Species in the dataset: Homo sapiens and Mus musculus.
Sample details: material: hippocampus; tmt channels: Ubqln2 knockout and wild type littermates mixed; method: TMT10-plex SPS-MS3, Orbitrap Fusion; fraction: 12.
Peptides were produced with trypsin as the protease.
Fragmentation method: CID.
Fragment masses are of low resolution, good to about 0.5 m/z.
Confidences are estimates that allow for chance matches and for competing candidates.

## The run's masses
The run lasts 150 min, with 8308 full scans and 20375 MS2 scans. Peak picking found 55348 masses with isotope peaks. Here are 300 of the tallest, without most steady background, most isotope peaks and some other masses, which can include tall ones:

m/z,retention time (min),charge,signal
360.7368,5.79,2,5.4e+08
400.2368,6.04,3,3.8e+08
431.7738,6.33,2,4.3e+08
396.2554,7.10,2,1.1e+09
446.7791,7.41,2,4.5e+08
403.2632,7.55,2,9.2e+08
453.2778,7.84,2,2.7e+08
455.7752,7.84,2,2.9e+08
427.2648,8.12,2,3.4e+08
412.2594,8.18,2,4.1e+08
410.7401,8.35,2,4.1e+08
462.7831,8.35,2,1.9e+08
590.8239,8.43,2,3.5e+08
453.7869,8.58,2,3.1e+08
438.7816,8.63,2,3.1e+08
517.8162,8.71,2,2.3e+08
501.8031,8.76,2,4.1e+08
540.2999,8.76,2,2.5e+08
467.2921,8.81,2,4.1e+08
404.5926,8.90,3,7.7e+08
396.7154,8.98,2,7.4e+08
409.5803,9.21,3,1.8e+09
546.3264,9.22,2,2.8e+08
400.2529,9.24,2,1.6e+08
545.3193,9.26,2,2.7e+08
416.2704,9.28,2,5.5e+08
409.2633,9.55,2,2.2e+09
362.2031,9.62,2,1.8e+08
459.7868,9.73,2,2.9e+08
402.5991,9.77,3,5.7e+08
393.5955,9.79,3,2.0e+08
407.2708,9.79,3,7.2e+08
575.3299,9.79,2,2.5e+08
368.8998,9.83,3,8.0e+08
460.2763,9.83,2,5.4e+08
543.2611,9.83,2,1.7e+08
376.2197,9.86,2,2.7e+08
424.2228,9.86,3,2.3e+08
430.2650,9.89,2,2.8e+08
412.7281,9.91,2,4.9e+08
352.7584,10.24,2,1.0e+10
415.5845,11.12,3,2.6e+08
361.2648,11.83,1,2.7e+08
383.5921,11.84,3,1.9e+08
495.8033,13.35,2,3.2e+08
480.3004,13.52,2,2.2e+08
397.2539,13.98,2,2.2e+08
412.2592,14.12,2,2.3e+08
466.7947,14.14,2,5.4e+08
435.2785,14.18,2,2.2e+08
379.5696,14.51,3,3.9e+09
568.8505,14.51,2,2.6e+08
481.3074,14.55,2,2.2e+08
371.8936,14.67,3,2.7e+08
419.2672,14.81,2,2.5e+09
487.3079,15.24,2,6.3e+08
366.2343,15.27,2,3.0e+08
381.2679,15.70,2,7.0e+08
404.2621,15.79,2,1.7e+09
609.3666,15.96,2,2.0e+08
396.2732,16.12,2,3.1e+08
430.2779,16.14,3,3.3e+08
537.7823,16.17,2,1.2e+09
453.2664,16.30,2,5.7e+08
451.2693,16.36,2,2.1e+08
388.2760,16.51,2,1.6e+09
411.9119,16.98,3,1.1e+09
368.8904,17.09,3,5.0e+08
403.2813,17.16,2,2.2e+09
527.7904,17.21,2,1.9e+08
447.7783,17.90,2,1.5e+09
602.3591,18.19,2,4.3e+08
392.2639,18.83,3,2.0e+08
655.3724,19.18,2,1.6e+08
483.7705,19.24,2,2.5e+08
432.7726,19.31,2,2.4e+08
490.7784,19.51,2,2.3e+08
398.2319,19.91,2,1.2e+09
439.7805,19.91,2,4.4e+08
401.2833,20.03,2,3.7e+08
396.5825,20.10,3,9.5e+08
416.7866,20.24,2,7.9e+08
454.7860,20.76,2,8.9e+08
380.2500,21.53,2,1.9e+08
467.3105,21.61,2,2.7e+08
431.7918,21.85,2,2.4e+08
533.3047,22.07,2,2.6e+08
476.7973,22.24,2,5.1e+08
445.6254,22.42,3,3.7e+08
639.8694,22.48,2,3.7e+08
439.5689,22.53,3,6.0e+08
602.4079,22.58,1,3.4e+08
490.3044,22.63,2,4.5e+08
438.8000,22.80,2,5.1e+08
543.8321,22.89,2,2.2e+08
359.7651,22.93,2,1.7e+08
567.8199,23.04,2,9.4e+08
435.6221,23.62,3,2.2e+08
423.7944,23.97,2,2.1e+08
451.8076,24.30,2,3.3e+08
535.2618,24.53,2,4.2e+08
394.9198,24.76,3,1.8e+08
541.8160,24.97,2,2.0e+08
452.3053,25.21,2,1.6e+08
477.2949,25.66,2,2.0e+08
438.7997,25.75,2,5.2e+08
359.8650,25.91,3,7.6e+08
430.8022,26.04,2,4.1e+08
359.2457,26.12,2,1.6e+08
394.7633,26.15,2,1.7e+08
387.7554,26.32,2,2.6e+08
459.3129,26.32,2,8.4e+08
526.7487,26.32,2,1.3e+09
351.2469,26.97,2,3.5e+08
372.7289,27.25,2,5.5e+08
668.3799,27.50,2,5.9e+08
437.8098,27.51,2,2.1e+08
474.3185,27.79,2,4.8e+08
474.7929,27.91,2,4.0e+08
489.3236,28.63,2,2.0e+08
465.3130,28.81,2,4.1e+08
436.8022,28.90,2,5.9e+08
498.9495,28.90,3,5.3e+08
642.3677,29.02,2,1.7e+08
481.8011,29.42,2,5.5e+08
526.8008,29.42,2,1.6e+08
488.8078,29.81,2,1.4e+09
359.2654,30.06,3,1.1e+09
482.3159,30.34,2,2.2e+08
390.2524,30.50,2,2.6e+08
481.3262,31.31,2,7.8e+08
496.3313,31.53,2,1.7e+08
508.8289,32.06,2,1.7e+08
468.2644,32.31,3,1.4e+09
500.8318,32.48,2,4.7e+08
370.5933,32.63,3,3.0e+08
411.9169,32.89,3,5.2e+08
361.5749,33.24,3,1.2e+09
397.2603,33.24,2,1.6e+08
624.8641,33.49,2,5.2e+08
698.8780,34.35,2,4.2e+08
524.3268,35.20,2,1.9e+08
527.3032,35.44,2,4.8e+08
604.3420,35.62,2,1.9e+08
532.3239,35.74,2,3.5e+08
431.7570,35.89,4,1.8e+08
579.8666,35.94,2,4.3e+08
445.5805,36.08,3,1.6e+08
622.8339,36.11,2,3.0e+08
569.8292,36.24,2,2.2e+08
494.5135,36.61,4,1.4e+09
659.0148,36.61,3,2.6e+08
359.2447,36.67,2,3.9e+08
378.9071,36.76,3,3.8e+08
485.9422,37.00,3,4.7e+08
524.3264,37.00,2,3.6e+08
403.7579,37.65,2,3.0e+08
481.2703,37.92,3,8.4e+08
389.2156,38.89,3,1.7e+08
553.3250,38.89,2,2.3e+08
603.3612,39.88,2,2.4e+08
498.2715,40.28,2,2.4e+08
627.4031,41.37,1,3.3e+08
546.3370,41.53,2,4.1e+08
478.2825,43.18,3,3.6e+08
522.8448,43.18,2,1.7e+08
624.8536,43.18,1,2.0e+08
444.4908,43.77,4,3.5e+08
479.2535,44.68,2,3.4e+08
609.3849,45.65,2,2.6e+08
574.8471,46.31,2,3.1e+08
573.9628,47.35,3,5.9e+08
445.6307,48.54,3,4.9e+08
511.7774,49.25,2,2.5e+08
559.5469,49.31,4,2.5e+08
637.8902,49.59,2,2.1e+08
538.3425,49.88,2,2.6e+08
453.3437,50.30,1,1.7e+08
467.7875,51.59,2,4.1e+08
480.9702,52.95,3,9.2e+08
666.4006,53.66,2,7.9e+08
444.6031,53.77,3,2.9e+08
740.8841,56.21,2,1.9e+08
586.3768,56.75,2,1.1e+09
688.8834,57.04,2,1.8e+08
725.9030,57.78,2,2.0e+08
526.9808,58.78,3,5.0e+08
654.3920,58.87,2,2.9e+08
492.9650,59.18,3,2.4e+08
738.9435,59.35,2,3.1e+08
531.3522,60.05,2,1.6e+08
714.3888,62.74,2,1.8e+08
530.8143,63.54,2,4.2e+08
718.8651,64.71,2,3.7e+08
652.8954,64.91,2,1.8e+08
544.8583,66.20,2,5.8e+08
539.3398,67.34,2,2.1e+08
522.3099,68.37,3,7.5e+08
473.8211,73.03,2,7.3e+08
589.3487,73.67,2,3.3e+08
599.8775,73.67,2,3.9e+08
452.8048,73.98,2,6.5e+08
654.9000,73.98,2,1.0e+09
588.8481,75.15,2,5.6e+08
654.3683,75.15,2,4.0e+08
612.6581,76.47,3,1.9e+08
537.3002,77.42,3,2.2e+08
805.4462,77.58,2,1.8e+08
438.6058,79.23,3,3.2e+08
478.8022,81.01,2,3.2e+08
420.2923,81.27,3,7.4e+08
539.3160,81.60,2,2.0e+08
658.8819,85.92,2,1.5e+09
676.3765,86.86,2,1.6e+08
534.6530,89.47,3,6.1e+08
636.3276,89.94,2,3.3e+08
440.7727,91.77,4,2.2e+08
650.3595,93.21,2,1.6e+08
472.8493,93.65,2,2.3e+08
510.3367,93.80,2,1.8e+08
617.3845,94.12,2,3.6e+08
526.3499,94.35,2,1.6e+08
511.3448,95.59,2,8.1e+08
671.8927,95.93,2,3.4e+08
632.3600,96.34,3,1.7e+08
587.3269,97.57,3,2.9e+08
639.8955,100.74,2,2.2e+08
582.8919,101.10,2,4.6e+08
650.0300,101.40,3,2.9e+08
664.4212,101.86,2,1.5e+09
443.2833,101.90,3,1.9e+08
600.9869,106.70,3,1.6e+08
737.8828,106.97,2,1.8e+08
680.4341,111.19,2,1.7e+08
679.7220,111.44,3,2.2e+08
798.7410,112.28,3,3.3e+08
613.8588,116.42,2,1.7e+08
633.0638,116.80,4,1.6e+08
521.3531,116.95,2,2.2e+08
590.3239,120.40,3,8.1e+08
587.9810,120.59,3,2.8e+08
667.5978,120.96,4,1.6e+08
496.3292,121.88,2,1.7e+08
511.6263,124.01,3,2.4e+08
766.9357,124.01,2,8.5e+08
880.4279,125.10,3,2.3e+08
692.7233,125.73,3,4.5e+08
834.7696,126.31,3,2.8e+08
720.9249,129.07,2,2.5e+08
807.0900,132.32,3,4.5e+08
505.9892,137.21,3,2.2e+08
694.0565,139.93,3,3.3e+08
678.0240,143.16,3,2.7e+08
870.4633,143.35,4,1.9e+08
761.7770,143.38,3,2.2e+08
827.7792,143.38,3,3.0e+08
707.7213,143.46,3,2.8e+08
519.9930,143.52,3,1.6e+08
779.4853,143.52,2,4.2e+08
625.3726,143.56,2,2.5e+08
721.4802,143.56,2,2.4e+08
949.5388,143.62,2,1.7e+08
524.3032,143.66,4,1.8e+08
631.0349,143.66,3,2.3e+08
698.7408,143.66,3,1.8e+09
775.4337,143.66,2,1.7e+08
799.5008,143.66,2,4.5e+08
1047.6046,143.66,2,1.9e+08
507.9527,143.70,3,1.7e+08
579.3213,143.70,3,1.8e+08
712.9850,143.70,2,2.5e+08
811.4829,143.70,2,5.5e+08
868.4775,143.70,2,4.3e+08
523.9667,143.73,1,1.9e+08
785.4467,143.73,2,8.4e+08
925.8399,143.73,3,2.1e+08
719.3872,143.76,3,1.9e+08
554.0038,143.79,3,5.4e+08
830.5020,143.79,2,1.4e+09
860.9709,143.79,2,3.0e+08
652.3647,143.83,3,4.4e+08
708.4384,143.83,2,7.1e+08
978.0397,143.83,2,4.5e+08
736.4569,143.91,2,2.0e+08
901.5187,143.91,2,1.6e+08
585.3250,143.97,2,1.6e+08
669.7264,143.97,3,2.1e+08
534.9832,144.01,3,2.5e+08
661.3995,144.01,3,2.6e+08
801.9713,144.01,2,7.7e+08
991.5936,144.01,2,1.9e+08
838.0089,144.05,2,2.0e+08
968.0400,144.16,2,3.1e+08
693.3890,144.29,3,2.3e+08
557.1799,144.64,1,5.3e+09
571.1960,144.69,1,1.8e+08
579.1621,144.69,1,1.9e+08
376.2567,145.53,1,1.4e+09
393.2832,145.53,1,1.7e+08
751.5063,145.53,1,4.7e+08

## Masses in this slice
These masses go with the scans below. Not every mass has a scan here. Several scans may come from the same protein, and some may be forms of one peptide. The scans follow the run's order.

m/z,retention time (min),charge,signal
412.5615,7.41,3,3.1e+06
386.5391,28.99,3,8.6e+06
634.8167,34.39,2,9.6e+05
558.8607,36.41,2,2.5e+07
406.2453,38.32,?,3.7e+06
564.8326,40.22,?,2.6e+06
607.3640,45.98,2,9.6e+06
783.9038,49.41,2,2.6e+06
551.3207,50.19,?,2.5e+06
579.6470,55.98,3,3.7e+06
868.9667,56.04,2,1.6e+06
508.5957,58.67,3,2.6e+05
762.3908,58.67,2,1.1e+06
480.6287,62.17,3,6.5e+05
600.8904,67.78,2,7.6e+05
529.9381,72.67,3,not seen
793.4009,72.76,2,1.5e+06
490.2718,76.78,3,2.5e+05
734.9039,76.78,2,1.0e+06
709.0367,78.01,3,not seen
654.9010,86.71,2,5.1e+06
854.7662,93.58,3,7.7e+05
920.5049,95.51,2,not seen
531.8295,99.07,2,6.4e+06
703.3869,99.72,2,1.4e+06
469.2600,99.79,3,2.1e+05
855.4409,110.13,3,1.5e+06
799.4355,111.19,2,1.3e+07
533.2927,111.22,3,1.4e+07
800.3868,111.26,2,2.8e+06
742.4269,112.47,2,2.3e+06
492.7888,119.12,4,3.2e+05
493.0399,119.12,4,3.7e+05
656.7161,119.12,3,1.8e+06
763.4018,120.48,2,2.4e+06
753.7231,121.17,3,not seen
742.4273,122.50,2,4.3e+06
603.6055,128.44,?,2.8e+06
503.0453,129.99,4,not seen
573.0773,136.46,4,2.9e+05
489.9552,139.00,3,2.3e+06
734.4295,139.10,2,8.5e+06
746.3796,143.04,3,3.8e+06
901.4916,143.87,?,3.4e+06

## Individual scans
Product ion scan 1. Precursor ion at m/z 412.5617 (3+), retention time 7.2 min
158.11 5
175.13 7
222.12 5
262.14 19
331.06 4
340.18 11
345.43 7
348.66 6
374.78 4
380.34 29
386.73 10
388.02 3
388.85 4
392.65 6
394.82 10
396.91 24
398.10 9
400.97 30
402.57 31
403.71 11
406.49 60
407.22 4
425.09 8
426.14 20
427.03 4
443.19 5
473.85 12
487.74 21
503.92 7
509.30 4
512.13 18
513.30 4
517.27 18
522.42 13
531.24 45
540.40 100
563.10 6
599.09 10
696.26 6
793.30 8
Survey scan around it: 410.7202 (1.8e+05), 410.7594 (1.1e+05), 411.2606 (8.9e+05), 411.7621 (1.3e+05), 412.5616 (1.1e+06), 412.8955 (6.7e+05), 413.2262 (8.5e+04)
ID: [TMT6plex]-GRPPSSYSR [0.99]
Protein: Liprin-alpha-3 (Ppfia3, P60469)
Annotation:
- y1, 175.13
- y2, 262.14
- y3, 425.09
- y4, 512.13
- y5, 599.09
- y6, 696.26
- y6^2, 348.66
- y7, 793.30
- b2, 443.19
- b2^2, 222.12
- b3, 540.40
- b7^2, 487.74
- b8^2, 531.24
- y1-NH3, 158.11
- y3-H2O, 407.22
- b2-NH3, 426.14
- b8-H2O^2 or b3-H2O, 522.42
- b2-NH3 isotope, 427.03
- y4 isotope, 513.30

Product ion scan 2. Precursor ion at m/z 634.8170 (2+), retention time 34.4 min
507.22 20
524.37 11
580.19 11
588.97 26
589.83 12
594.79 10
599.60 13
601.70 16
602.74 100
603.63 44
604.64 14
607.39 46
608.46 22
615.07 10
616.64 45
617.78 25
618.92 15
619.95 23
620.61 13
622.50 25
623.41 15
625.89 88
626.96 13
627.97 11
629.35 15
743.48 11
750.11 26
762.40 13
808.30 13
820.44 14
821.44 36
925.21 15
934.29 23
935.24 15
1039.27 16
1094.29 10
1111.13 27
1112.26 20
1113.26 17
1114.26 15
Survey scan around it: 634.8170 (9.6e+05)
ID: [TMT6plex]-NYENALC[Carbamidomethyl]R [0.98]
Protein: Cytochrome c oxidase assembly protein COX19 (Cox19, Q8K0C8)
Annotation:
- y7, 925.21
- b2, 507.22
- b4, 750.11
- b5, 821.44
- b6, 934.29
- b7, 1094.29
- precursor-H2O^2, 625.89
- b6 isotope, 935.24

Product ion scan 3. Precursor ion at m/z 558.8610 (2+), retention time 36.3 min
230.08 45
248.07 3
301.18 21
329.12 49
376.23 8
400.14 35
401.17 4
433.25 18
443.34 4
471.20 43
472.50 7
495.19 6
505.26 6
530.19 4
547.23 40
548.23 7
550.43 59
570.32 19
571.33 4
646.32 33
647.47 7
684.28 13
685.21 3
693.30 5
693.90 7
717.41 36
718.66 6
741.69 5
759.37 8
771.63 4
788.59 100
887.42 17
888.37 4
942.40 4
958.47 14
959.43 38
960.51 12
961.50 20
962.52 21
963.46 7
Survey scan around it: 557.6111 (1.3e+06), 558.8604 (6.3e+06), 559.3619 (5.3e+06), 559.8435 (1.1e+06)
ID: [TMT6plex]-VAAVNGK[TMT6plex] [0.99]
Protein: Neural cell adhesion molecule 2 (Ncam2, O35136) (or a close relative)
Annotation:
- y1, 376.23
- y2, 433.25
- y3, 547.23
- y4, 646.32
- y5, 717.41
- y6, 788.59
- b1, 329.12
- b2, 400.14
- b3, 471.20
- b4, 570.32
- b5, 684.28
- y3-NH3, 530.19
- a1, 301.18
- a3, 443.34
- b2 isotope, 401.17
- y3 isotope, 548.23
- b4 isotope, 571.33
- y4 isotope, 647.47
- b5 isotope, 685.21

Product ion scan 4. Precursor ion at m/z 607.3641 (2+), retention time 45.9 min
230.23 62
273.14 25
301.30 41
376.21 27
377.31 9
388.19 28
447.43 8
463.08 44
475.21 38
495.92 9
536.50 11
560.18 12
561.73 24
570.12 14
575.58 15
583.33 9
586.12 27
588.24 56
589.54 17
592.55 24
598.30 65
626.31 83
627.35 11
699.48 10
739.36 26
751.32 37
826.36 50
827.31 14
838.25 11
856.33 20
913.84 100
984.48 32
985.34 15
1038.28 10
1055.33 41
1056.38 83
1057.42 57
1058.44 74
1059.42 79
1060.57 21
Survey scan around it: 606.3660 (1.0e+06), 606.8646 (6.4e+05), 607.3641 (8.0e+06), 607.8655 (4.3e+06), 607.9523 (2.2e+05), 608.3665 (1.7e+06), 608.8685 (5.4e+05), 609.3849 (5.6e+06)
ID: [TMT6plex]-ASSIYSK[TMT6plex] [0.99]
Protein: RAS guanyl-releasing protein 1 (Rasgrp1, Q9Z1S3)
Annotation:
- y1, 376.21
- y2, 463.08
- y3, 626.31
- y4, 739.36
- y5, 826.36
- b1, 301.30
- b2, 388.19
- b3, 475.21
- b4, 588.24
- b5, 751.32
- b6, 838.25
- a1, 273.14
- precursor-H2O^2, 598.30
- y1 isotope, 377.31
- y3 isotope, 627.35
- y5 isotope, 827.31

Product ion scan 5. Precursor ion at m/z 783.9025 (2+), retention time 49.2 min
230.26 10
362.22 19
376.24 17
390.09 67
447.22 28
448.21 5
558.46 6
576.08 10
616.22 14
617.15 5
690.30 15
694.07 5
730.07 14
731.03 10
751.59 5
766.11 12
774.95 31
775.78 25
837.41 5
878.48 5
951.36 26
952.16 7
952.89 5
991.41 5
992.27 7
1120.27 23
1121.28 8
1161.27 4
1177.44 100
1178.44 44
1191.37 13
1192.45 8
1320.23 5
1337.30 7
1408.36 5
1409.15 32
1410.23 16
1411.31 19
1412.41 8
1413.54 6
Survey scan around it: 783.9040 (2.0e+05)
ID: [TMT6plex]-C[Carbamidomethyl]PENFNEAK[TMT6plex] [0.99]
Protein: Metabotropic glutamate receptor 2 (Grm2, Q14BI2) (or a close relative)
Annotation:
- y1, 376.24
- y2, 447.22
- y3, 576.08
- y4, 690.30
- y5, 837.41
- y6, 951.36
- y8, 1177.44
- b1, 390.09
- b3, 616.22
- b4, 730.07
- b6, 991.41
- b7, 1120.27
- b8, 1191.37
- a1, 362.22
- precursor-H2O^2, 774.95
- y2 isotope, 448.21
- b3 isotope, 617.15
- b7 isotope, 1121.28
- y8 isotope, 1178.44
- b8 isotope, 1192.45

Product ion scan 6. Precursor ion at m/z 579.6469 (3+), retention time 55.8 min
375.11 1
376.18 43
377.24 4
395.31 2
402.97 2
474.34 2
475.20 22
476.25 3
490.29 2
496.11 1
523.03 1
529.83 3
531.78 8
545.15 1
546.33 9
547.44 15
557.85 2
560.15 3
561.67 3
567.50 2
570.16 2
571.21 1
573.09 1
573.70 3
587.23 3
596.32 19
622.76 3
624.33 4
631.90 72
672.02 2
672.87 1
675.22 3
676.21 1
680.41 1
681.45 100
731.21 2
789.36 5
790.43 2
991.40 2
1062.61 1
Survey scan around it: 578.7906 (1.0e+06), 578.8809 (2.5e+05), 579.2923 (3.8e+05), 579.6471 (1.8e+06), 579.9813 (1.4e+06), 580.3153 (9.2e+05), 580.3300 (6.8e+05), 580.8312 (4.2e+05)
ID: [TMT6plex]-AC[Carbamidomethyl]VAGTSDAEAVK[TMT6plex] [0.99]
Protein: Kinectin (Ktn1, Q61595)
Annotation:
- y1, 376.18
- y3, 546.33
- y4, 675.22
- b3, 560.15
- b6, 789.36
- b8, 991.40
- b9^2, 531.78
- b10^2, 596.32
- b11^2, 631.90
- b12^2, 681.45
- b10-H2O^2, 587.23
- b11-H2O^2, 622.76
- y2 or y7^2, 475.20
- precursor-H2O^3, 573.70
- y1 isotope, 377.24
- y4 isotope, 676.21
- b6 isotope, 790.43

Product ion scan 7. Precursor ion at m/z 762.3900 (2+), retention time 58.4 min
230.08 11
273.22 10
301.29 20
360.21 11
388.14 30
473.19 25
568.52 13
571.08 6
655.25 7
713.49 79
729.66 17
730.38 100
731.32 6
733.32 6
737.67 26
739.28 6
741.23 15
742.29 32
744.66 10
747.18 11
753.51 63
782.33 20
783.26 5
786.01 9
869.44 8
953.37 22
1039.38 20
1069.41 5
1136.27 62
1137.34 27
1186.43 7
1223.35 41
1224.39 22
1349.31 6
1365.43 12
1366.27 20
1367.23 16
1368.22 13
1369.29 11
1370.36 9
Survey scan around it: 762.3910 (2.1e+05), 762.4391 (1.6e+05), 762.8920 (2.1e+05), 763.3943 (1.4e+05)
ID: [TMT6plex]-ASPPAESMSVYR [0.99]
Protein: Protein TANC2 (Tanc2, A2A690)
Annotation:
- y5, 655.25
- y6, 742.29
- y9, 1039.38
- y10, 1136.27
- y11, 1223.35
- b1, 301.29
- b2, 388.14
- b6, 782.33
- b7, 869.44
- b10, 1186.43
- b9-H2O, 1069.41
- a1, 273.22
- a2, 360.21
- precursor-H2O^2, 753.51
- b6 isotope, 783.26
- y10 isotope, 1137.34
- y11 isotope, 1224.39

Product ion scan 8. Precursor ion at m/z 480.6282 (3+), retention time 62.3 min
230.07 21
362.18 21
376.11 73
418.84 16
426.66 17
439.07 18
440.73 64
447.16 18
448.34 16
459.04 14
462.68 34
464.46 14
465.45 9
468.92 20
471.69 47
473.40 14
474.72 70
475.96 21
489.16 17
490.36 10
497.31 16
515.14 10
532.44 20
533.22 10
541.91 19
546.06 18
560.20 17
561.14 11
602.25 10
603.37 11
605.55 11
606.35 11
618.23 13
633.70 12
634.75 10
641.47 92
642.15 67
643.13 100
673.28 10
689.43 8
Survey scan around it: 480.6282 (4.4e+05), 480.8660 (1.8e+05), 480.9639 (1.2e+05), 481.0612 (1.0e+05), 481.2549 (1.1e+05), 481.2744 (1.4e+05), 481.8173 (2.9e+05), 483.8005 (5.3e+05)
ID: [TMT6plex]-M[Oxidation]LAVGYAIK[TMT6plex] [0.98]
Protein: Kelch repeat and BTB (POZ) domain containing 6 (Kbtbd6, E9PYD7)
Annotation:
- y1, 376.11
- y2, 489.16
- y3, 560.20
- y4^2, 362.18
- y8^2, 532.44
- b6^2 or y6^2, 440.73
- precursor-H2O^3, 474.72

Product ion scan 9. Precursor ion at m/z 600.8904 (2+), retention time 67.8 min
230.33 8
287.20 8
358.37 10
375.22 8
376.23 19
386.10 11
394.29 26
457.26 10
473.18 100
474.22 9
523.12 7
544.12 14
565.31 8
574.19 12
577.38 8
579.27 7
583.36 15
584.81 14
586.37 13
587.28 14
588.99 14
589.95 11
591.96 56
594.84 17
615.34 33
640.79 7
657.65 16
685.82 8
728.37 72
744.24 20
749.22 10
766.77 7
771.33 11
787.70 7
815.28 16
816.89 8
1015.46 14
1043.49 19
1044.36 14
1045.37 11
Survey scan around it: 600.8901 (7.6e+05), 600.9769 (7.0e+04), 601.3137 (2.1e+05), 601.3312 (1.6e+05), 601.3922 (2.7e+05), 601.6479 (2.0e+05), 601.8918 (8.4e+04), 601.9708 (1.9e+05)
ID: [TMT6plex]-GVASAIPK[TMT6plex] [0.99]
Protein: SH3 domain-containing protein 19 (Sh3d19, Q91X43)
Annotation:
- y1, 376.23
- y2, 473.18
- y3, 586.37
- y5, 744.24
- y6, 815.28
- b1, 287.20
- b2, 386.10
- b3, 457.26
- b4, 544.12
- b5, 615.34
- b6, 728.37
- a5, 587.28
- precursor-H2O^2, 591.96
- y2 isotope, 474.22

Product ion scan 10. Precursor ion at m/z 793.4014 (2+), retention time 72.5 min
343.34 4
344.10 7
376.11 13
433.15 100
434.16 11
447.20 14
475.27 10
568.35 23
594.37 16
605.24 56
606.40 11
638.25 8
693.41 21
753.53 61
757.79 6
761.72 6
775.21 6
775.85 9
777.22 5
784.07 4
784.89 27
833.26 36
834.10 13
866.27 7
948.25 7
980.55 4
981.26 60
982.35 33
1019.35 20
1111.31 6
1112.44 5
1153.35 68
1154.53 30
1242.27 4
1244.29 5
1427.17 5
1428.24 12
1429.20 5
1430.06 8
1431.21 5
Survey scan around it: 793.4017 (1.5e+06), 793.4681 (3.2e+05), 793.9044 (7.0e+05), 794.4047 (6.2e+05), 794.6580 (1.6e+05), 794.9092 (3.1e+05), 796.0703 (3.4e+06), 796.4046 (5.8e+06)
ID: [TMT6plex]-NMYDLDGDGK[TMT6plex] [0.99]
Protein: Visinin-like protein 1 (Vsnl1, P62761)
Annotation:
- y1, 376.11
- y2, 433.15
- y4, 605.24
- y6, 833.26
- y7, 948.25
- y8, 1111.31
- y9, 1242.27
- b1, 344.10
- b2, 475.27
- b3, 638.25
- b4, 753.53
- b5, 866.27
- b6, 981.26
- b8, 1153.35
- a2, 447.20
- y2 isotope, 434.16
- y4 isotope, 606.40
- y6 isotope, 834.10
- b6 isotope, 982.35
- y8 isotope, 1112.44
- b8 isotope, 1154.53

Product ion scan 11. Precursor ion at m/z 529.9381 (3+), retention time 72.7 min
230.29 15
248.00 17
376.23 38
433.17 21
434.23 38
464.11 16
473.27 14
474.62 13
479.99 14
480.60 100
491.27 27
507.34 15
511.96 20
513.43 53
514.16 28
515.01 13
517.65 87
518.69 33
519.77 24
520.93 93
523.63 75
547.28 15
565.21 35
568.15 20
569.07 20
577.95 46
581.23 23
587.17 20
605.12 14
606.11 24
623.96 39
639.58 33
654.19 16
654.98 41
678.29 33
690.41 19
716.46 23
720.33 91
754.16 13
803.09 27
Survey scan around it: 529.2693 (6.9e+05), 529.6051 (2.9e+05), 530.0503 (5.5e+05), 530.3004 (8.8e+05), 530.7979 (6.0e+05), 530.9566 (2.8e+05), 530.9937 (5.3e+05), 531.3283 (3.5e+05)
ID: [TMT6plex]-M[Oxidation]ELTFDDDK[TMT6plex] [0.95]
Protein: Dynein axonemal heavy chain 12 (Dnah12, Q3V0Q1)
Annotation:
- y1, 376.23
- y2, 491.27
- b4, 720.33
- b5^2, 434.23
- y2-H2O, 473.27
- y3 or y8^2, 606.11

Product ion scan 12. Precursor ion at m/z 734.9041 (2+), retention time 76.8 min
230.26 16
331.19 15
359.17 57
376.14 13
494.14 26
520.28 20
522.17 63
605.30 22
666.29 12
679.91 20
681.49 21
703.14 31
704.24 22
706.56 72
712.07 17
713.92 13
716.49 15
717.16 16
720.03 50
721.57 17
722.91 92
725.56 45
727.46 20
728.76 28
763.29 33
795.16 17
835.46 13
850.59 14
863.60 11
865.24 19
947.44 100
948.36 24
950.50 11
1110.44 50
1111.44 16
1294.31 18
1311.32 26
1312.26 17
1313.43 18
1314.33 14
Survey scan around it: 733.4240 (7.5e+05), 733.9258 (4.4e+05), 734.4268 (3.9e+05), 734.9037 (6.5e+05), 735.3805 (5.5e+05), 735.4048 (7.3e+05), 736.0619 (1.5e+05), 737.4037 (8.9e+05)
ID: [TMT6plex]-EYPSPPPSPLR [0.99]
Protein: Protein TANC2 (Tanc2, A2A690)
Annotation:
- y6, 666.29
- y7, 763.29
- y8, 850.59
- y9, 947.44
- y10, 1110.44
- b1, 359.17
- b2, 522.17
- b4, 706.56
- a1, 331.19
- a2, 494.14
- precursor-H2O^2, 725.56
- y9 isotope, 948.36
- y10 isotope, 1111.44

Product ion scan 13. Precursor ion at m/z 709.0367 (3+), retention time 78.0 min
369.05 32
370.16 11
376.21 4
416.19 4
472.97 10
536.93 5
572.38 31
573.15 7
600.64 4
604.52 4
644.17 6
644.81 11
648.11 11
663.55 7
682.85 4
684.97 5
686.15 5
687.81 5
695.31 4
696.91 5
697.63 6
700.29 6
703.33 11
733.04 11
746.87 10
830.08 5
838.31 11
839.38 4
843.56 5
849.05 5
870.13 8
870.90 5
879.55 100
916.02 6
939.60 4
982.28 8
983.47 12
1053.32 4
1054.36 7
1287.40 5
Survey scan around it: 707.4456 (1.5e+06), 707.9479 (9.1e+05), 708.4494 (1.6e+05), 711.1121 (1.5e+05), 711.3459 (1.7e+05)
ID: [TMT6plex]-M[Oxidation]AQALALQAGSPEDGAPPR [0.90]
Protein: Liprin-alpha-3 (Ppfia3, P60469)
Annotation:
- y3, 369.05
- y8, 838.31
- y10, 982.28
- y11, 1053.32
- y13^2, 648.11
- b7^2, 472.97
- b9^2, 572.38
- b10^2, 600.64
- b11, 1287.40
- b11^2, 644.81
- b15^2, 843.56
- b16-H2O^2, 870.13
- precursor-H2O^3, 703.33
- y3 isotope, 370.16

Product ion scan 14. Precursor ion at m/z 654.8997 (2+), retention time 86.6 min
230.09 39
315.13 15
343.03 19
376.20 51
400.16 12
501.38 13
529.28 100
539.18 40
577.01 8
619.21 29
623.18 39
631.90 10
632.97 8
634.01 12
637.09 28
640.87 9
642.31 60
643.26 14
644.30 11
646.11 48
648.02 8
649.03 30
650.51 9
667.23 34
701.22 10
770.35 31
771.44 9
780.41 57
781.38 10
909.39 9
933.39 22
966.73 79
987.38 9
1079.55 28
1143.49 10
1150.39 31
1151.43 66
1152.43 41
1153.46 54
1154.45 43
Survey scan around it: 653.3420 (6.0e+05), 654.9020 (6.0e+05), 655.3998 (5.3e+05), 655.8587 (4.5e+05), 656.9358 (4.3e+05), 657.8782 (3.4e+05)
ID: [TMT6plex]-LGEIQYK[TMT6plex] [0.99]
Protein: Teneurin-1 (Tenm1, Q9WTS4)
Annotation:
- y1, 376.20
- y2, 539.18
- y3, 667.23
- y4, 780.41
- y5, 909.39
- b1, 343.03
- b2, 400.16
- b3, 529.28
- b4, 642.31
- b5, 770.35
- b6, 933.39
- a1, 315.13
- precursor-H2O^2, 646.11
- b4 isotope, 643.26
- b5 isotope, 771.44
- y4 isotope, 781.38

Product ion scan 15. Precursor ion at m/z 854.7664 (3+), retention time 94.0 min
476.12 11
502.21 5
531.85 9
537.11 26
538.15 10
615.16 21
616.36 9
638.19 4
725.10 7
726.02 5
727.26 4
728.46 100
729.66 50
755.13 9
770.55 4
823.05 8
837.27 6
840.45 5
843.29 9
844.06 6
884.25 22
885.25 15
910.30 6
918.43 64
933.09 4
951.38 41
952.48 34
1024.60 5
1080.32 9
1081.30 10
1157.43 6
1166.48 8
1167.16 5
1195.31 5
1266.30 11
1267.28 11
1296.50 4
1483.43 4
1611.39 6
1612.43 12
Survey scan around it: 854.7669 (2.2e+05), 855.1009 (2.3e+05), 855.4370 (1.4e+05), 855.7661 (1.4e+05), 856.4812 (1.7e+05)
ID: [TMT6plex]-NSAILPPTC[Carbamidomethyl]LGEEPESTPAHGR [0.99]
Protein: Protein phosphatase 1H (Ppm1h, Q3UYC0)
Annotation:
- y5, 537.11
- y6, 638.19
- y7, 725.10
- y9, 951.38
- y9^2, 476.12
- y10, 1080.32
- y12, 1266.30
- y14^2, 770.55
- b3, 502.21
- b4, 615.16
- b5, 728.46
- b10, 1296.50
- y8-NH3, 837.27
- b15-H2O^2, 910.30
- b9-NH3 or b20^2, 1166.48
- y5 isotope, 538.15
- b5 isotope, 729.66
- y12 isotope, 1267.28

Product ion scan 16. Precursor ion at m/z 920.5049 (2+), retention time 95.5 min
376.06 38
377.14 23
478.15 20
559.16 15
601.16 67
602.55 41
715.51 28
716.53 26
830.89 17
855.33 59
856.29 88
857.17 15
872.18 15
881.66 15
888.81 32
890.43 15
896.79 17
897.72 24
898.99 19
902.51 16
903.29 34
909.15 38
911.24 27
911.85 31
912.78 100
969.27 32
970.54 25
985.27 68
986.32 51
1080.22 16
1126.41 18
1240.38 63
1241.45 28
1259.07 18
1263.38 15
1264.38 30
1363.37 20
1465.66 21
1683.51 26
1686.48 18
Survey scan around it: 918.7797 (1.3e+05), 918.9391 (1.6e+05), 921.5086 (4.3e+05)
ID: [TMT6plex]-FTVYDNGVNPQK[TMT6plex] [0.99]
Protein: Tubby protein (Tub, P50586)
Annotation:
- y1, 376.06
- y3, 601.16
- y4, 715.51
- y7, 985.27
- y9, 1263.38
- b2, 478.15
- b5, 855.33
- b6, 969.27
- b3-H2O, 559.16
- precursor-H2O^2, 911.24
- y7 isotope, 986.32

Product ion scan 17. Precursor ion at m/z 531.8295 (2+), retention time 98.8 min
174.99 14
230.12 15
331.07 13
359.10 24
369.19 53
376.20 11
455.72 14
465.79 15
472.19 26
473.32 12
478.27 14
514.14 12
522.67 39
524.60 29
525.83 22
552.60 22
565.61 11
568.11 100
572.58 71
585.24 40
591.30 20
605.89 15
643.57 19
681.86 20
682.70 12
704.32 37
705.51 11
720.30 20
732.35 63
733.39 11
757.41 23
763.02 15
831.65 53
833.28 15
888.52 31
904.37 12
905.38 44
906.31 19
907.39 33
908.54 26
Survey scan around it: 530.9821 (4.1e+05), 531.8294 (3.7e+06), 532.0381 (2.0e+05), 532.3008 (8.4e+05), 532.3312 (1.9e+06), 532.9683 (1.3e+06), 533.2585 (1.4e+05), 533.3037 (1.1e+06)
ID: [TMT6plex]-ELIFVGR [0.99]
Protein: Centrosomal protein of 170 kDa protein B (Cep170b, Q80U49)
Annotation:
- y1, 174.99
- y3, 331.07
- y4, 478.27
- y5, 591.30
- y6, 704.32
- b1, 359.10
- b2, 472.19
- b3, 585.24
- b4, 732.35
- b6, 888.52
- precursor-H2O^2, 522.67
- y6 isotope, 705.51
- b4 isotope, 733.39

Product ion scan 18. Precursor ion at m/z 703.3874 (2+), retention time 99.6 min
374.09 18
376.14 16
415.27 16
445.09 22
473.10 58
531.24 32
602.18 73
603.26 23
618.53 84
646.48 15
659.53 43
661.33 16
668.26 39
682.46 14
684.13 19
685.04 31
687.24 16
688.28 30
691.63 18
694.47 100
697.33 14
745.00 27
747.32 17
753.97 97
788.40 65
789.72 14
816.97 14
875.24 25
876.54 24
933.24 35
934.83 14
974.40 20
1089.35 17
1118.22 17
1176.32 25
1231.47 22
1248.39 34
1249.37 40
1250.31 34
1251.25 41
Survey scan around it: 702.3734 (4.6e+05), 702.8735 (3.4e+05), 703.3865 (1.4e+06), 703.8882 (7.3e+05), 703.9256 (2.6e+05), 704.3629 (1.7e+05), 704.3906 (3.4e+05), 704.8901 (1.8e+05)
ID: [TMT6plex]-SGVWESVSGLR [0.99]
Protein: Junctophilin-4 (Jph4, Q80WT0)
Annotation:
- y5, 531.24
- y6, 618.53
- y7, 747.32
- y8, 933.24
- y10, 1089.35
- b2, 374.09
- b3, 473.10
- b5, 788.40
- b6, 875.24
- b7, 974.40
- b9, 1118.22
- b10, 1231.47
- y4-NH3, 415.27
- a3, 445.09
- precursor-H2O^2, 694.47

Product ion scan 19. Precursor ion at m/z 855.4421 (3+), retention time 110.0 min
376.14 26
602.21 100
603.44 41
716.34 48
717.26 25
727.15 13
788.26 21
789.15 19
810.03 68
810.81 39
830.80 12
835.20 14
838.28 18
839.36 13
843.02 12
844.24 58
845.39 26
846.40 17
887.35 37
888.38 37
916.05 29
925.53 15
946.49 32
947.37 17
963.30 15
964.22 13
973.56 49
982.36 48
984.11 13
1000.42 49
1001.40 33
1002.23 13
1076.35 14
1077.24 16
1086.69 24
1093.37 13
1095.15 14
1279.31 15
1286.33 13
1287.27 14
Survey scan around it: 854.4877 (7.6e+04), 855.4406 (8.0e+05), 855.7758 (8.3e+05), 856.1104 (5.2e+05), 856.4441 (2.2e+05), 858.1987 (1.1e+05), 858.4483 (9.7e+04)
ID: [TMT6plex]-C[Carbamidomethyl]DSPVVLGTQGQFTENPEK[TMT6plex] [0.99]
Protein: Protein phosphatase 1 regulatory subunit 3F (Ppp1r3f, Q9JIG4)
Annotation:
- y1, 376.14
- y3, 602.21
- y4, 716.34
- y5, 845.39
- y6, 946.49
- y7, 1093.37
- b5, 788.26
- b6, 887.35
- b7, 1000.42
- b13^2, 810.03
- b16^2, 982.36
- b18^2, 1095.15
- b15-H2O^2, 916.05
- y13-NH3^2 or y13-H2O^2, 830.80
- y4 isotope, 717.26
- y5 isotope, 846.40
- y6 isotope, 947.37
- b7 isotope, 1001.40

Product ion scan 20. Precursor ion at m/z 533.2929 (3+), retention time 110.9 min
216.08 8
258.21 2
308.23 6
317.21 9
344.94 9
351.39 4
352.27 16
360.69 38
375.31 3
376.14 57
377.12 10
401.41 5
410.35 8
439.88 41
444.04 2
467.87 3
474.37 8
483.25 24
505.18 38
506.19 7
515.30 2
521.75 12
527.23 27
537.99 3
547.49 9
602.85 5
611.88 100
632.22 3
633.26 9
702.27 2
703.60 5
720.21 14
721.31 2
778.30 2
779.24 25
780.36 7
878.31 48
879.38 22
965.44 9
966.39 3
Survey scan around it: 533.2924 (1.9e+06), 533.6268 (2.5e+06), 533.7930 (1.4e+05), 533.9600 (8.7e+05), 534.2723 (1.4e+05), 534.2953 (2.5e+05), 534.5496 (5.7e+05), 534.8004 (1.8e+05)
ID: [TMT6plex]-WDTFVSQEK[TMT6plex] [0.99]
Protein: Adenylate kinase isoenzyme 5 (Ak5, Q920P5)
Annotation:
- y1, 376.14
- y2, 505.18
- y3, 633.26
- y3^2, 317.21
- y4, 720.21
- y4^2, 360.69
- y5^2, 410.35
- b3, 632.22
- b4, 779.24
- b5, 878.31
- b5^2, 439.88
- b6, 965.44
- b6^2, 483.25
- b7^2, 547.49
- b8^2, 611.88
- y4-H2O, 702.27
- b6-H2O^2, 474.37
- b8-H2O^2, 602.85
- precursor-H2O^3, 527.23
- y1 isotope, 377.12
- y2 isotope, 506.19
- y4 isotope, 721.31
- b4 isotope, 780.36
- b5 isotope, 879.38

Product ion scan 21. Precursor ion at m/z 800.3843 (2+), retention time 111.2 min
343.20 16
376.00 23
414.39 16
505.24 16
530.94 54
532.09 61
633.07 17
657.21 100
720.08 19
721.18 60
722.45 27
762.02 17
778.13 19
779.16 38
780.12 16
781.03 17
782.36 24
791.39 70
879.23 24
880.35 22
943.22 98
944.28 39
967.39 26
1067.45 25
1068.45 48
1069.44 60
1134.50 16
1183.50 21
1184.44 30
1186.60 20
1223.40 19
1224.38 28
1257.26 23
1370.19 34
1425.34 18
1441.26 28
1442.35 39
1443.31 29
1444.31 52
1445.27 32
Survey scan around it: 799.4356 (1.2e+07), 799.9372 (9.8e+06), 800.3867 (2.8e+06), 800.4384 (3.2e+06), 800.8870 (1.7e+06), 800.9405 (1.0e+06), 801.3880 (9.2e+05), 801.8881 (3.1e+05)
ID: [TMT6plex]-LAQDFMAQC[Carbamidomethyl]MR [0.95]
Protein: Centrosomal protein of 170 kDa protein B (Cep170b, Q80U49)
Annotation:
- y7, 943.22
- y10, 1257.26
- b1, 343.20
- b2, 414.39
- b4, 657.21
- b8, 1134.50
- b10, 1425.34
- precursor-H2O^2, 791.39
- y7 isotope, 944.28

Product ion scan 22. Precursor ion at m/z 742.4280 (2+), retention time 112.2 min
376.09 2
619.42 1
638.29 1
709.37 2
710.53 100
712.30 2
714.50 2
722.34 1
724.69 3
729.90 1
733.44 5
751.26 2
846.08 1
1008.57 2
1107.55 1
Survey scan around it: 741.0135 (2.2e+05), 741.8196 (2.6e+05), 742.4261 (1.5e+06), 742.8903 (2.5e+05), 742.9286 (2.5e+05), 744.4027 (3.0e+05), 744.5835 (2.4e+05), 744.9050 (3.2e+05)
ID: [TMT6plex]-M[Oxidation]VGTVIMMK[TMT6plex] [0.90]
Protein: Visinin-like protein 1 (Vsnl1, P62761)
Annotation:
- y3, 638.29
- y7, 1008.57

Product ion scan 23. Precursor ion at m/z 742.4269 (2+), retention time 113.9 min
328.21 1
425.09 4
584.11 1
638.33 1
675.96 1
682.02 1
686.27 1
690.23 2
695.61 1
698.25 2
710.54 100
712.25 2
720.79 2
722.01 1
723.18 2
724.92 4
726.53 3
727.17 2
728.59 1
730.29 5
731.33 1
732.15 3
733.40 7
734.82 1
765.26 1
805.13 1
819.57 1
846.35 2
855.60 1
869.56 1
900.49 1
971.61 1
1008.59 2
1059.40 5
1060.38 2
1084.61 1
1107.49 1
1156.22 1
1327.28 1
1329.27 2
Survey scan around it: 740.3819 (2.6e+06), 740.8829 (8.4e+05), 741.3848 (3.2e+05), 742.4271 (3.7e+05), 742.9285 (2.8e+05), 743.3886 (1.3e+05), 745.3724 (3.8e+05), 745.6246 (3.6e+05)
ID: [TMT6plex]-M[Oxidation]VGTVIMMK[TMT6plex] [0.90]
Protein: Visinin-like protein 1 (Vsnl1, P62761)
Annotation:
- b6, 846.35

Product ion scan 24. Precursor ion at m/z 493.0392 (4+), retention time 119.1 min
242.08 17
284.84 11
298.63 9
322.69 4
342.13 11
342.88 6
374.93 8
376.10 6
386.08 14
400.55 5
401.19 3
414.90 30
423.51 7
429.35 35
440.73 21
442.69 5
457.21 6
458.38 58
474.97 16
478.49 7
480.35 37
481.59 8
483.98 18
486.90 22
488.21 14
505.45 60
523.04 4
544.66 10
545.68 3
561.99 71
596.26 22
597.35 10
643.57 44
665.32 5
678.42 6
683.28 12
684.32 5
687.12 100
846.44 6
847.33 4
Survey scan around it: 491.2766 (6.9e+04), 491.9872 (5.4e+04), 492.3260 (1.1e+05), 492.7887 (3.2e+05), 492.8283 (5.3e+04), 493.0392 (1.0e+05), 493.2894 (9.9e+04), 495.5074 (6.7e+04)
ID: [TMT6plex]-GVPISYLEVHPNGK[TMT6plex] via the M+1 peak [0.99]
Protein: Jouberin (Ahi1, Q8K3E5)
Annotation:
- y4^2, 322.69
- y6^2, 440.73
- y7^2, 505.45
- y8^2, 561.99
- y8^3, 374.93
- y9^2, 643.57
- y9^3, 429.35
- y10^2, 687.12
- y10^3, 458.38
- b2, 386.08
- b3^2, 242.08
- b4, 596.26
- b4^2, 298.63
- b5, 683.28
- b5^2, 342.13
- b6, 846.44
- b7^2, 480.35
- b8^2, 544.66
- b5-H2O, 665.32
- precursor-H2O^4, 488.21
- b4 isotope, 597.35
- b5 isotope, 684.32
- b6 isotope, 847.33

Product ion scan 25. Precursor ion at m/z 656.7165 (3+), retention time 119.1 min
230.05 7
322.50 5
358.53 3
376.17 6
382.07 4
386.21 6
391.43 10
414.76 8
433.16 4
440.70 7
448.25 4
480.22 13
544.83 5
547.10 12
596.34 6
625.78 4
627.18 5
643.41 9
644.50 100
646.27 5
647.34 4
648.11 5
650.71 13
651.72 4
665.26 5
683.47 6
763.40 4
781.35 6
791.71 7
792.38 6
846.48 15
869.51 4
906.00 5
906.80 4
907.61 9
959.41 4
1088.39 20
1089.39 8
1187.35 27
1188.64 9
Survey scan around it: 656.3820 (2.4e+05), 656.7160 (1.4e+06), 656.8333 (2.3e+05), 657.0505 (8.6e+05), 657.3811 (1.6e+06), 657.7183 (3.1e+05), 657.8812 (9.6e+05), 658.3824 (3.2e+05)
ID: [TMT6plex]-GVPISYLEVHPNGK[TMT6plex] [0.99]
Protein: Jouberin (Ahi1, Q8K3E5)
Annotation:
- y1, 376.17
- y2, 433.16
- y3, 547.10
- y4, 644.50
- y5, 781.35
- y5^2, 391.43
- y6^2, 440.70
- y9^2, 643.41
- b2, 386.21
- b4, 596.34
- b5, 683.47
- b6, 846.48
- b7, 959.41
- b7^2, 480.22
- b8, 1088.39
- b8^2, 544.83
- b9, 1187.35
- y5-H2O, 763.40
- b5-H2O, 665.26
- precursor-H2O^3, 650.71
- b8 isotope, 1089.39

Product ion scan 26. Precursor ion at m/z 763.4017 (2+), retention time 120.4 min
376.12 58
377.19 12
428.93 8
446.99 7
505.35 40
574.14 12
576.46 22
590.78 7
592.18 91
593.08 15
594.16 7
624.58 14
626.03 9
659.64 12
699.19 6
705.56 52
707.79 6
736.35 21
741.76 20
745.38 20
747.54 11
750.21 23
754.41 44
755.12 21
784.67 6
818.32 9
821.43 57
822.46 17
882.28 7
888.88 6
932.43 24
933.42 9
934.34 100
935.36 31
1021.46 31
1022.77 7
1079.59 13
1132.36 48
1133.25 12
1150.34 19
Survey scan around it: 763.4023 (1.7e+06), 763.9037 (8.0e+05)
ID: [Acetyl]-SETSFNLISEK[TMT6plex] [0.99]
Protein: Ubiquitin thioesterase OTUB2 (Otub2, Q9CQX0)
Annotation:
- y1, 376.12
- y2, 505.35
- y3, 592.18
- y4, 705.56
- y5, 818.32
- y6, 932.43
- y7, 1079.59
- y10^2, 699.19
- b4, 446.99
- b7, 821.43
- b8, 934.34
- b9, 1021.46
- b10, 1150.34
- b4-H2O, 428.93
- b10-H2O, 1132.36
- precursor-H2O^2, 754.41
- y1 isotope, 377.19
- y3 isotope, 593.08
- b7 isotope, 822.46
- y6 isotope, 933.42
- b8 isotope, 935.36
- b10-H2O isotope, 1133.25

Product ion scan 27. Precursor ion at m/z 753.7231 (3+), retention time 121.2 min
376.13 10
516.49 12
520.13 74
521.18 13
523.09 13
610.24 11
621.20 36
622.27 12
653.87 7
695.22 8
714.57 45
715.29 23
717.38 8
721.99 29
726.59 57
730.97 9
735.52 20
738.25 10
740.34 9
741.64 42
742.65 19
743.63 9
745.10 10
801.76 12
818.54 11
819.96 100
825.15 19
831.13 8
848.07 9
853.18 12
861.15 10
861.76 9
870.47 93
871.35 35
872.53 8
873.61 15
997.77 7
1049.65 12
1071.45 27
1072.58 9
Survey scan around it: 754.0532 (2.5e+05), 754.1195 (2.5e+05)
ID: [TMT6plex]-FSPSSNSISSTSNLTPTFR [0.85]
Protein: Protein TANC2 (Tanc2, A2A690)
Annotation:
- y4, 520.13
- y5, 621.20
- b5, 735.52
- b8, 1049.65
- b14^2, 819.96
- b15^2, 870.47
- y4 isotope, 521.18
- y5 isotope, 622.27

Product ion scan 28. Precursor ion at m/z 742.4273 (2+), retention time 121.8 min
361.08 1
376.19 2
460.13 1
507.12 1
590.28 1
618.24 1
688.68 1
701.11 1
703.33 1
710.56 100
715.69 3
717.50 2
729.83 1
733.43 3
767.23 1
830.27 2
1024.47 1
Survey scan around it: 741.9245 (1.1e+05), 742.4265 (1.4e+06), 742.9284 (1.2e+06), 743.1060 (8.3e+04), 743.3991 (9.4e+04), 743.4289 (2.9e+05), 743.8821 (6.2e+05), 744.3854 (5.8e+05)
ID: [TMT6plex]-MVGTVIM[Oxidation]MK[TMT6plex] [0.80] or [TMT6plex]-MVGTVIMM[Oxidation]K[TMT6plex] [0.10]
Too few site-determining ions to place the modification firmly.
Protein: Visinin-like protein 1 (Vsnl1, P62761)
Annotation for the leading candidate:
- y1, 376.19
- b1, 361.08
- b2, 460.13
- b4, 618.24
- b5, 717.50
- precursor-H2O^2, 733.43

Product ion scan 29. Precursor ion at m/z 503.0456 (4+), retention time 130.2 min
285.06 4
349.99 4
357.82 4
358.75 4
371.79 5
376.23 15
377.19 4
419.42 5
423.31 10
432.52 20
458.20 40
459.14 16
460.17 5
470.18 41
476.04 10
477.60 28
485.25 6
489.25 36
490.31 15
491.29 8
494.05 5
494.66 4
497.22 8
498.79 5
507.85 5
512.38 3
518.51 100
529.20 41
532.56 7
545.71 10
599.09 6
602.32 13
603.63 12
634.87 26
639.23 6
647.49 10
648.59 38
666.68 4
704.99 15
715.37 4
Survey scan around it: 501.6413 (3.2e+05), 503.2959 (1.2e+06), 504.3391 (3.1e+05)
ID: [TMT6plex]-LDFHAQDTHLILK[TMT6plex] [0.99]
Protein: Centrosomal protein of 170 kDa protein B (Cep170b, Q80U49)
Annotation:
- y1, 376.23
- y2, 489.25
- y3, 602.32
- y4, 715.37
- y6^2, 477.60
- y9^2, 634.87
- y9^3, 423.31
- b2, 458.20
- b7^2, 529.20
- b9^3, 432.52
- b10^3, 470.18
- y1 isotope, 377.19
- b2 isotope, 459.14
- y2 isotope, 490.31

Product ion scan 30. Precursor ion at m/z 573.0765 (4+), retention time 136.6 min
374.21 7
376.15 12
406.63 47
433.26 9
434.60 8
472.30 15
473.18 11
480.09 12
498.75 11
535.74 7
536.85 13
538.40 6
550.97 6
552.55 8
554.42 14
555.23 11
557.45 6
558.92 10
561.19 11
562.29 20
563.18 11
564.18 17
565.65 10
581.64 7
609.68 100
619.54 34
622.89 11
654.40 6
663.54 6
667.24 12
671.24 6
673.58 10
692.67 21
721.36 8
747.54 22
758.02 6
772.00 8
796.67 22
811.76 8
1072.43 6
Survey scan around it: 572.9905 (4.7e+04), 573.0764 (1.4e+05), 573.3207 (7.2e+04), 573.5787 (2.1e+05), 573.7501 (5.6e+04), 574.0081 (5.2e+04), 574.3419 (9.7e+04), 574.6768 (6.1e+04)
ID: [TMT6plex]-VAPGIEFEPM[Oxidation]LIPHHK[TMT6plex] [0.98]
Protein: Triacylglycerol hydrolase DDHD2 (Ddhd2, Q80Y98)
Annotation:
- y1, 376.15
- y4^2, 374.21
- y7^2, 561.19
- y8^2, 609.68
- y8^3, 406.63
- y10^3, 498.75
- b4, 554.42
- b6, 796.67
- b8^2, 536.85
- b12^2, 772.00
- y4 or y10^2, 747.54
- b13-H2O^2 or y11^2, 811.76

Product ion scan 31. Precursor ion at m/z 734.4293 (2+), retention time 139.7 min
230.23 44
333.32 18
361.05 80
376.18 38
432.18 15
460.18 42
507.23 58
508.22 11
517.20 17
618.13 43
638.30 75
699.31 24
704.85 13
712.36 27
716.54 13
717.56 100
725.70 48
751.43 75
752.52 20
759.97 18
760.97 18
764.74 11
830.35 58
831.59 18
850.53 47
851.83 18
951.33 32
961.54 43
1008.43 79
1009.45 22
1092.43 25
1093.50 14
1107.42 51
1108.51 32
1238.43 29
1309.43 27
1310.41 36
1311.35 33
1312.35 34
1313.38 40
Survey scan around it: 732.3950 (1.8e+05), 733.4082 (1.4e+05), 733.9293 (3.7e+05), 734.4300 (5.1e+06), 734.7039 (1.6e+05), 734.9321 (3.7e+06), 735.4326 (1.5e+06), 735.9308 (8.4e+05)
ID: [TMT6plex]-MVGTVIMMK[TMT6plex] [0.99]
Protein: Visinin-like protein 1 (Vsnl1, P62761)
Annotation:
- y1, 376.18
- y2, 507.23
- y3, 638.30
- y4, 751.43
- y5, 850.53
- y6, 951.33
- y7, 1008.43
- y8, 1107.42
- b1, 361.05
- b2, 460.18
- b3, 517.20
- b4, 618.13
- b5, 717.56
- b6, 830.35
- b7, 961.54
- b8, 1092.43
- b5-H2O, 699.31
- a1, 333.32
- a2, 432.18
- precursor-H2O^2, 725.70
- y2 isotope, 508.22
- y4 isotope, 752.52
- y7 isotope, 1009.45
- b8 isotope, 1093.50
- y8 isotope, 1108.51

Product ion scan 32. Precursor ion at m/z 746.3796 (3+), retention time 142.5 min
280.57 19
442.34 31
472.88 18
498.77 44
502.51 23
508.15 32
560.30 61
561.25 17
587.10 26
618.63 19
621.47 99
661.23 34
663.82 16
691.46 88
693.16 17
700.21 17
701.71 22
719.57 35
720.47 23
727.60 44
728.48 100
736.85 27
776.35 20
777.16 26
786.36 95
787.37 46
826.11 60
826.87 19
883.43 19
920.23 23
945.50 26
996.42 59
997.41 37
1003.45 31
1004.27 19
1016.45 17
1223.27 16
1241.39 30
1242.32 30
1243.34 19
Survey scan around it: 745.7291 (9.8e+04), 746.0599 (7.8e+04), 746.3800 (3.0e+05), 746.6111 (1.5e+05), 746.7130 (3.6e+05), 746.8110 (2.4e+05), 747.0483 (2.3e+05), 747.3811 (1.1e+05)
ID: [TMT6plex]-ANC[Carbamidomethyl]GPPGLPEPAFLPDAER [0.90]
Protein: Centrosomal protein of 170 kDa protein B (Cep170b, Q80U49)
Annotation:
- y5, 587.10
- y6, 700.21
- y9^2, 508.15
- y11, 1241.39
- y11^2, 621.47
- b7, 883.43
- b8, 996.42
- b14^2 or b6, 826.11
- b8 isotope, 997.41

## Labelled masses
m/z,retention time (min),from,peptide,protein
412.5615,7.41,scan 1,[TMT6plex]-GRPPSSYSR,Ppfia3
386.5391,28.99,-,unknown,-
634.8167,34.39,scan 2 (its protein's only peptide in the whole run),[TMT6plex]-NYENALC[Carbamidomethyl]R,Cox19 (rests on one peptide)
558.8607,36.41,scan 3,[TMT6plex]-VAAVNGK[TMT6plex],Ncam2 (or a close relative)
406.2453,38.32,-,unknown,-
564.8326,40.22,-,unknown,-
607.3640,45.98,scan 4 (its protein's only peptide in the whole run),[TMT6plex]-ASSIYSK[TMT6plex],Rasgrp1 (rests on one peptide)
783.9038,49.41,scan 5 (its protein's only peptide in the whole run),[TMT6plex]-C[Carbamidomethyl]PENFNEAK[TMT6plex],Grm2 (or a close relative) (rests on one peptide)
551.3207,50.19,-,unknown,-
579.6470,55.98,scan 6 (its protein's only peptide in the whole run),[TMT6plex]-AC[Carbamidomethyl]VAGTSDAEAVK[TMT6plex],Ktn1 (rests on one peptide)
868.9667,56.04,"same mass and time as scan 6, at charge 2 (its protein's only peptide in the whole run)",[TMT6plex]-AC[Carbamidomethyl]VAGTSDAEAVK[TMT6plex],Ktn1 (rests on one peptide)
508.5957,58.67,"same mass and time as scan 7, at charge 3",[TMT6plex]-ASPPAESMSVYR,Tanc2
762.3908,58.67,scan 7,[TMT6plex]-ASPPAESMSVYR,Tanc2
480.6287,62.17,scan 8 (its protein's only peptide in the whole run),[TMT6plex]-M[Oxidation]LAVGYAIK[TMT6plex],Kbtbd6 (rests on one peptide)
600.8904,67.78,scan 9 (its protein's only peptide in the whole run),[TMT6plex]-GVASAIPK[TMT6plex],Sh3d19 (rests on one peptide)
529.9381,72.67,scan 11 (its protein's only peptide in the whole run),[TMT6plex]-M[Oxidation]ELTFDDDK[TMT6plex],Dnah12 (rests on one peptide)
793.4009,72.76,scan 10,[TMT6plex]-NMYDLDGDGK[TMT6plex],Vsnl1
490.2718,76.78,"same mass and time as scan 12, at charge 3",[TMT6plex]-EYPSPPPSPLR,Tanc2
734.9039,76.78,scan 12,[TMT6plex]-EYPSPPPSPLR,Tanc2
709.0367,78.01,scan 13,[TMT6plex]-M[Oxidation]AQALALQAGSPEDGAPPR,Ppfia3
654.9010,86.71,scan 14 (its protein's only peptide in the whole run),[TMT6plex]-LGEIQYK[TMT6plex],Tenm1 (rests on one peptide)
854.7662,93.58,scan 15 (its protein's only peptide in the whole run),[TMT6plex]-NSAILPPTC[Carbamidomethyl]LGEEPESTPAHGR,Ppm1h (rests on one peptide)
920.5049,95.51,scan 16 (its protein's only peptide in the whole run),[TMT6plex]-FTVYDNGVNPQK[TMT6plex],Tub (rests on one peptide)
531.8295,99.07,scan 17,[TMT6plex]-ELIFVGR,Cep170b
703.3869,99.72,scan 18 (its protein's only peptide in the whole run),[TMT6plex]-SGVWESVSGLR,Jph4 (rests on one peptide)
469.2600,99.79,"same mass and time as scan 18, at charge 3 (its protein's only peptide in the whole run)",[TMT6plex]-SGVWESVSGLR,Jph4 (rests on one peptide)
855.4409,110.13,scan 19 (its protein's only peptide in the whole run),[TMT6plex]-C[Carbamidomethyl]DSPVVLGTQGQFTENPEK[TMT6plex],Ppp1r3f (rests on one peptide)
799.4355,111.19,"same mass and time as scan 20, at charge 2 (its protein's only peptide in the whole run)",[TMT6plex]-WDTFVSQEK[TMT6plex],Ak5 (rests on one peptide)
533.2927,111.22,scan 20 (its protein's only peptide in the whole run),[TMT6plex]-WDTFVSQEK[TMT6plex],Ak5 (rests on one peptide)
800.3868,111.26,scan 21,[TMT6plex]-LAQDFMAQC[Carbamidomethyl]MR,Cep170b
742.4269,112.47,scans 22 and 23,[TMT6plex]-M[Oxidation]VGTVIMMK[TMT6plex],Vsnl1
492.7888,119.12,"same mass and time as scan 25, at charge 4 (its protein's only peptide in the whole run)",[TMT6plex]-GVPISYLEVHPNGK[TMT6plex],Ahi1 (rests on one peptide)
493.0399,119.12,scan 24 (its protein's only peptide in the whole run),[TMT6plex]-GVPISYLEVHPNGK[TMT6plex] via the M+1 peak,Ahi1 (rests on one peptide)
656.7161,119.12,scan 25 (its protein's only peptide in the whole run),[TMT6plex]-GVPISYLEVHPNGK[TMT6plex],Ahi1 (rests on one peptide)
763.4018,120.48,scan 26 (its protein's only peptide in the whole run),[Acetyl]-SETSFNLISEK[TMT6plex],Otub2 (rests on one peptide)
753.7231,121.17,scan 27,[TMT6plex]-FSPSSNSISSTSNLTPTFR,Tanc2
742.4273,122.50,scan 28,[TMT6plex]-MVGTVIM[Oxidation]MK[TMT6plex] (site uncertain),Vsnl1
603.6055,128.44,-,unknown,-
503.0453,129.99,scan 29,[TMT6plex]-LDFHAQDTHLILK[TMT6plex],Cep170b
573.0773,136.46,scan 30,[TMT6plex]-VAPGIEFEPM[Oxidation]LIPHHK[TMT6plex],Ddhd2
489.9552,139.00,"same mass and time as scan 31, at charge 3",[TMT6plex]-MVGTVIMMK[TMT6plex],Vsnl1
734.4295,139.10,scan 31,[TMT6plex]-MVGTVIMMK[TMT6plex],Vsnl1
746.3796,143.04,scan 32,[TMT6plex]-ANC[Carbamidomethyl]GPPGLPEPAFLPDAER,Cep170b
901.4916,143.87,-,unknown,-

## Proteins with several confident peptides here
- Scans 1 and 13: 2 peptides of Liprin-alpha-3 (Ppfia3, P60469). These scans cover residues 499-507 and 727-745 of its 1194 residues.
- Scans 7, 12 and 27: 3 peptides of Protein TANC2 (Tanc2, A2A690). These scans cover residues 1531-1541, 1548-1559 and 1786-1804 of its 1994 residues.
- Scans 10, 22, 23, 28 and 31: 2 peptides of Visinin-like protein 1 (Vsnl1, P62761). These scans cover residues 106-115 and 131-139 of its 191 residues.
- Scans 17, 21, 29 and 32: 4 peptides of Centrosomal protein of 170 kDa protein B (Cep170b, Q80U49). These scans cover residues 21-27, 497-507, 897-909 and 1553-1571 of its 1574 residues.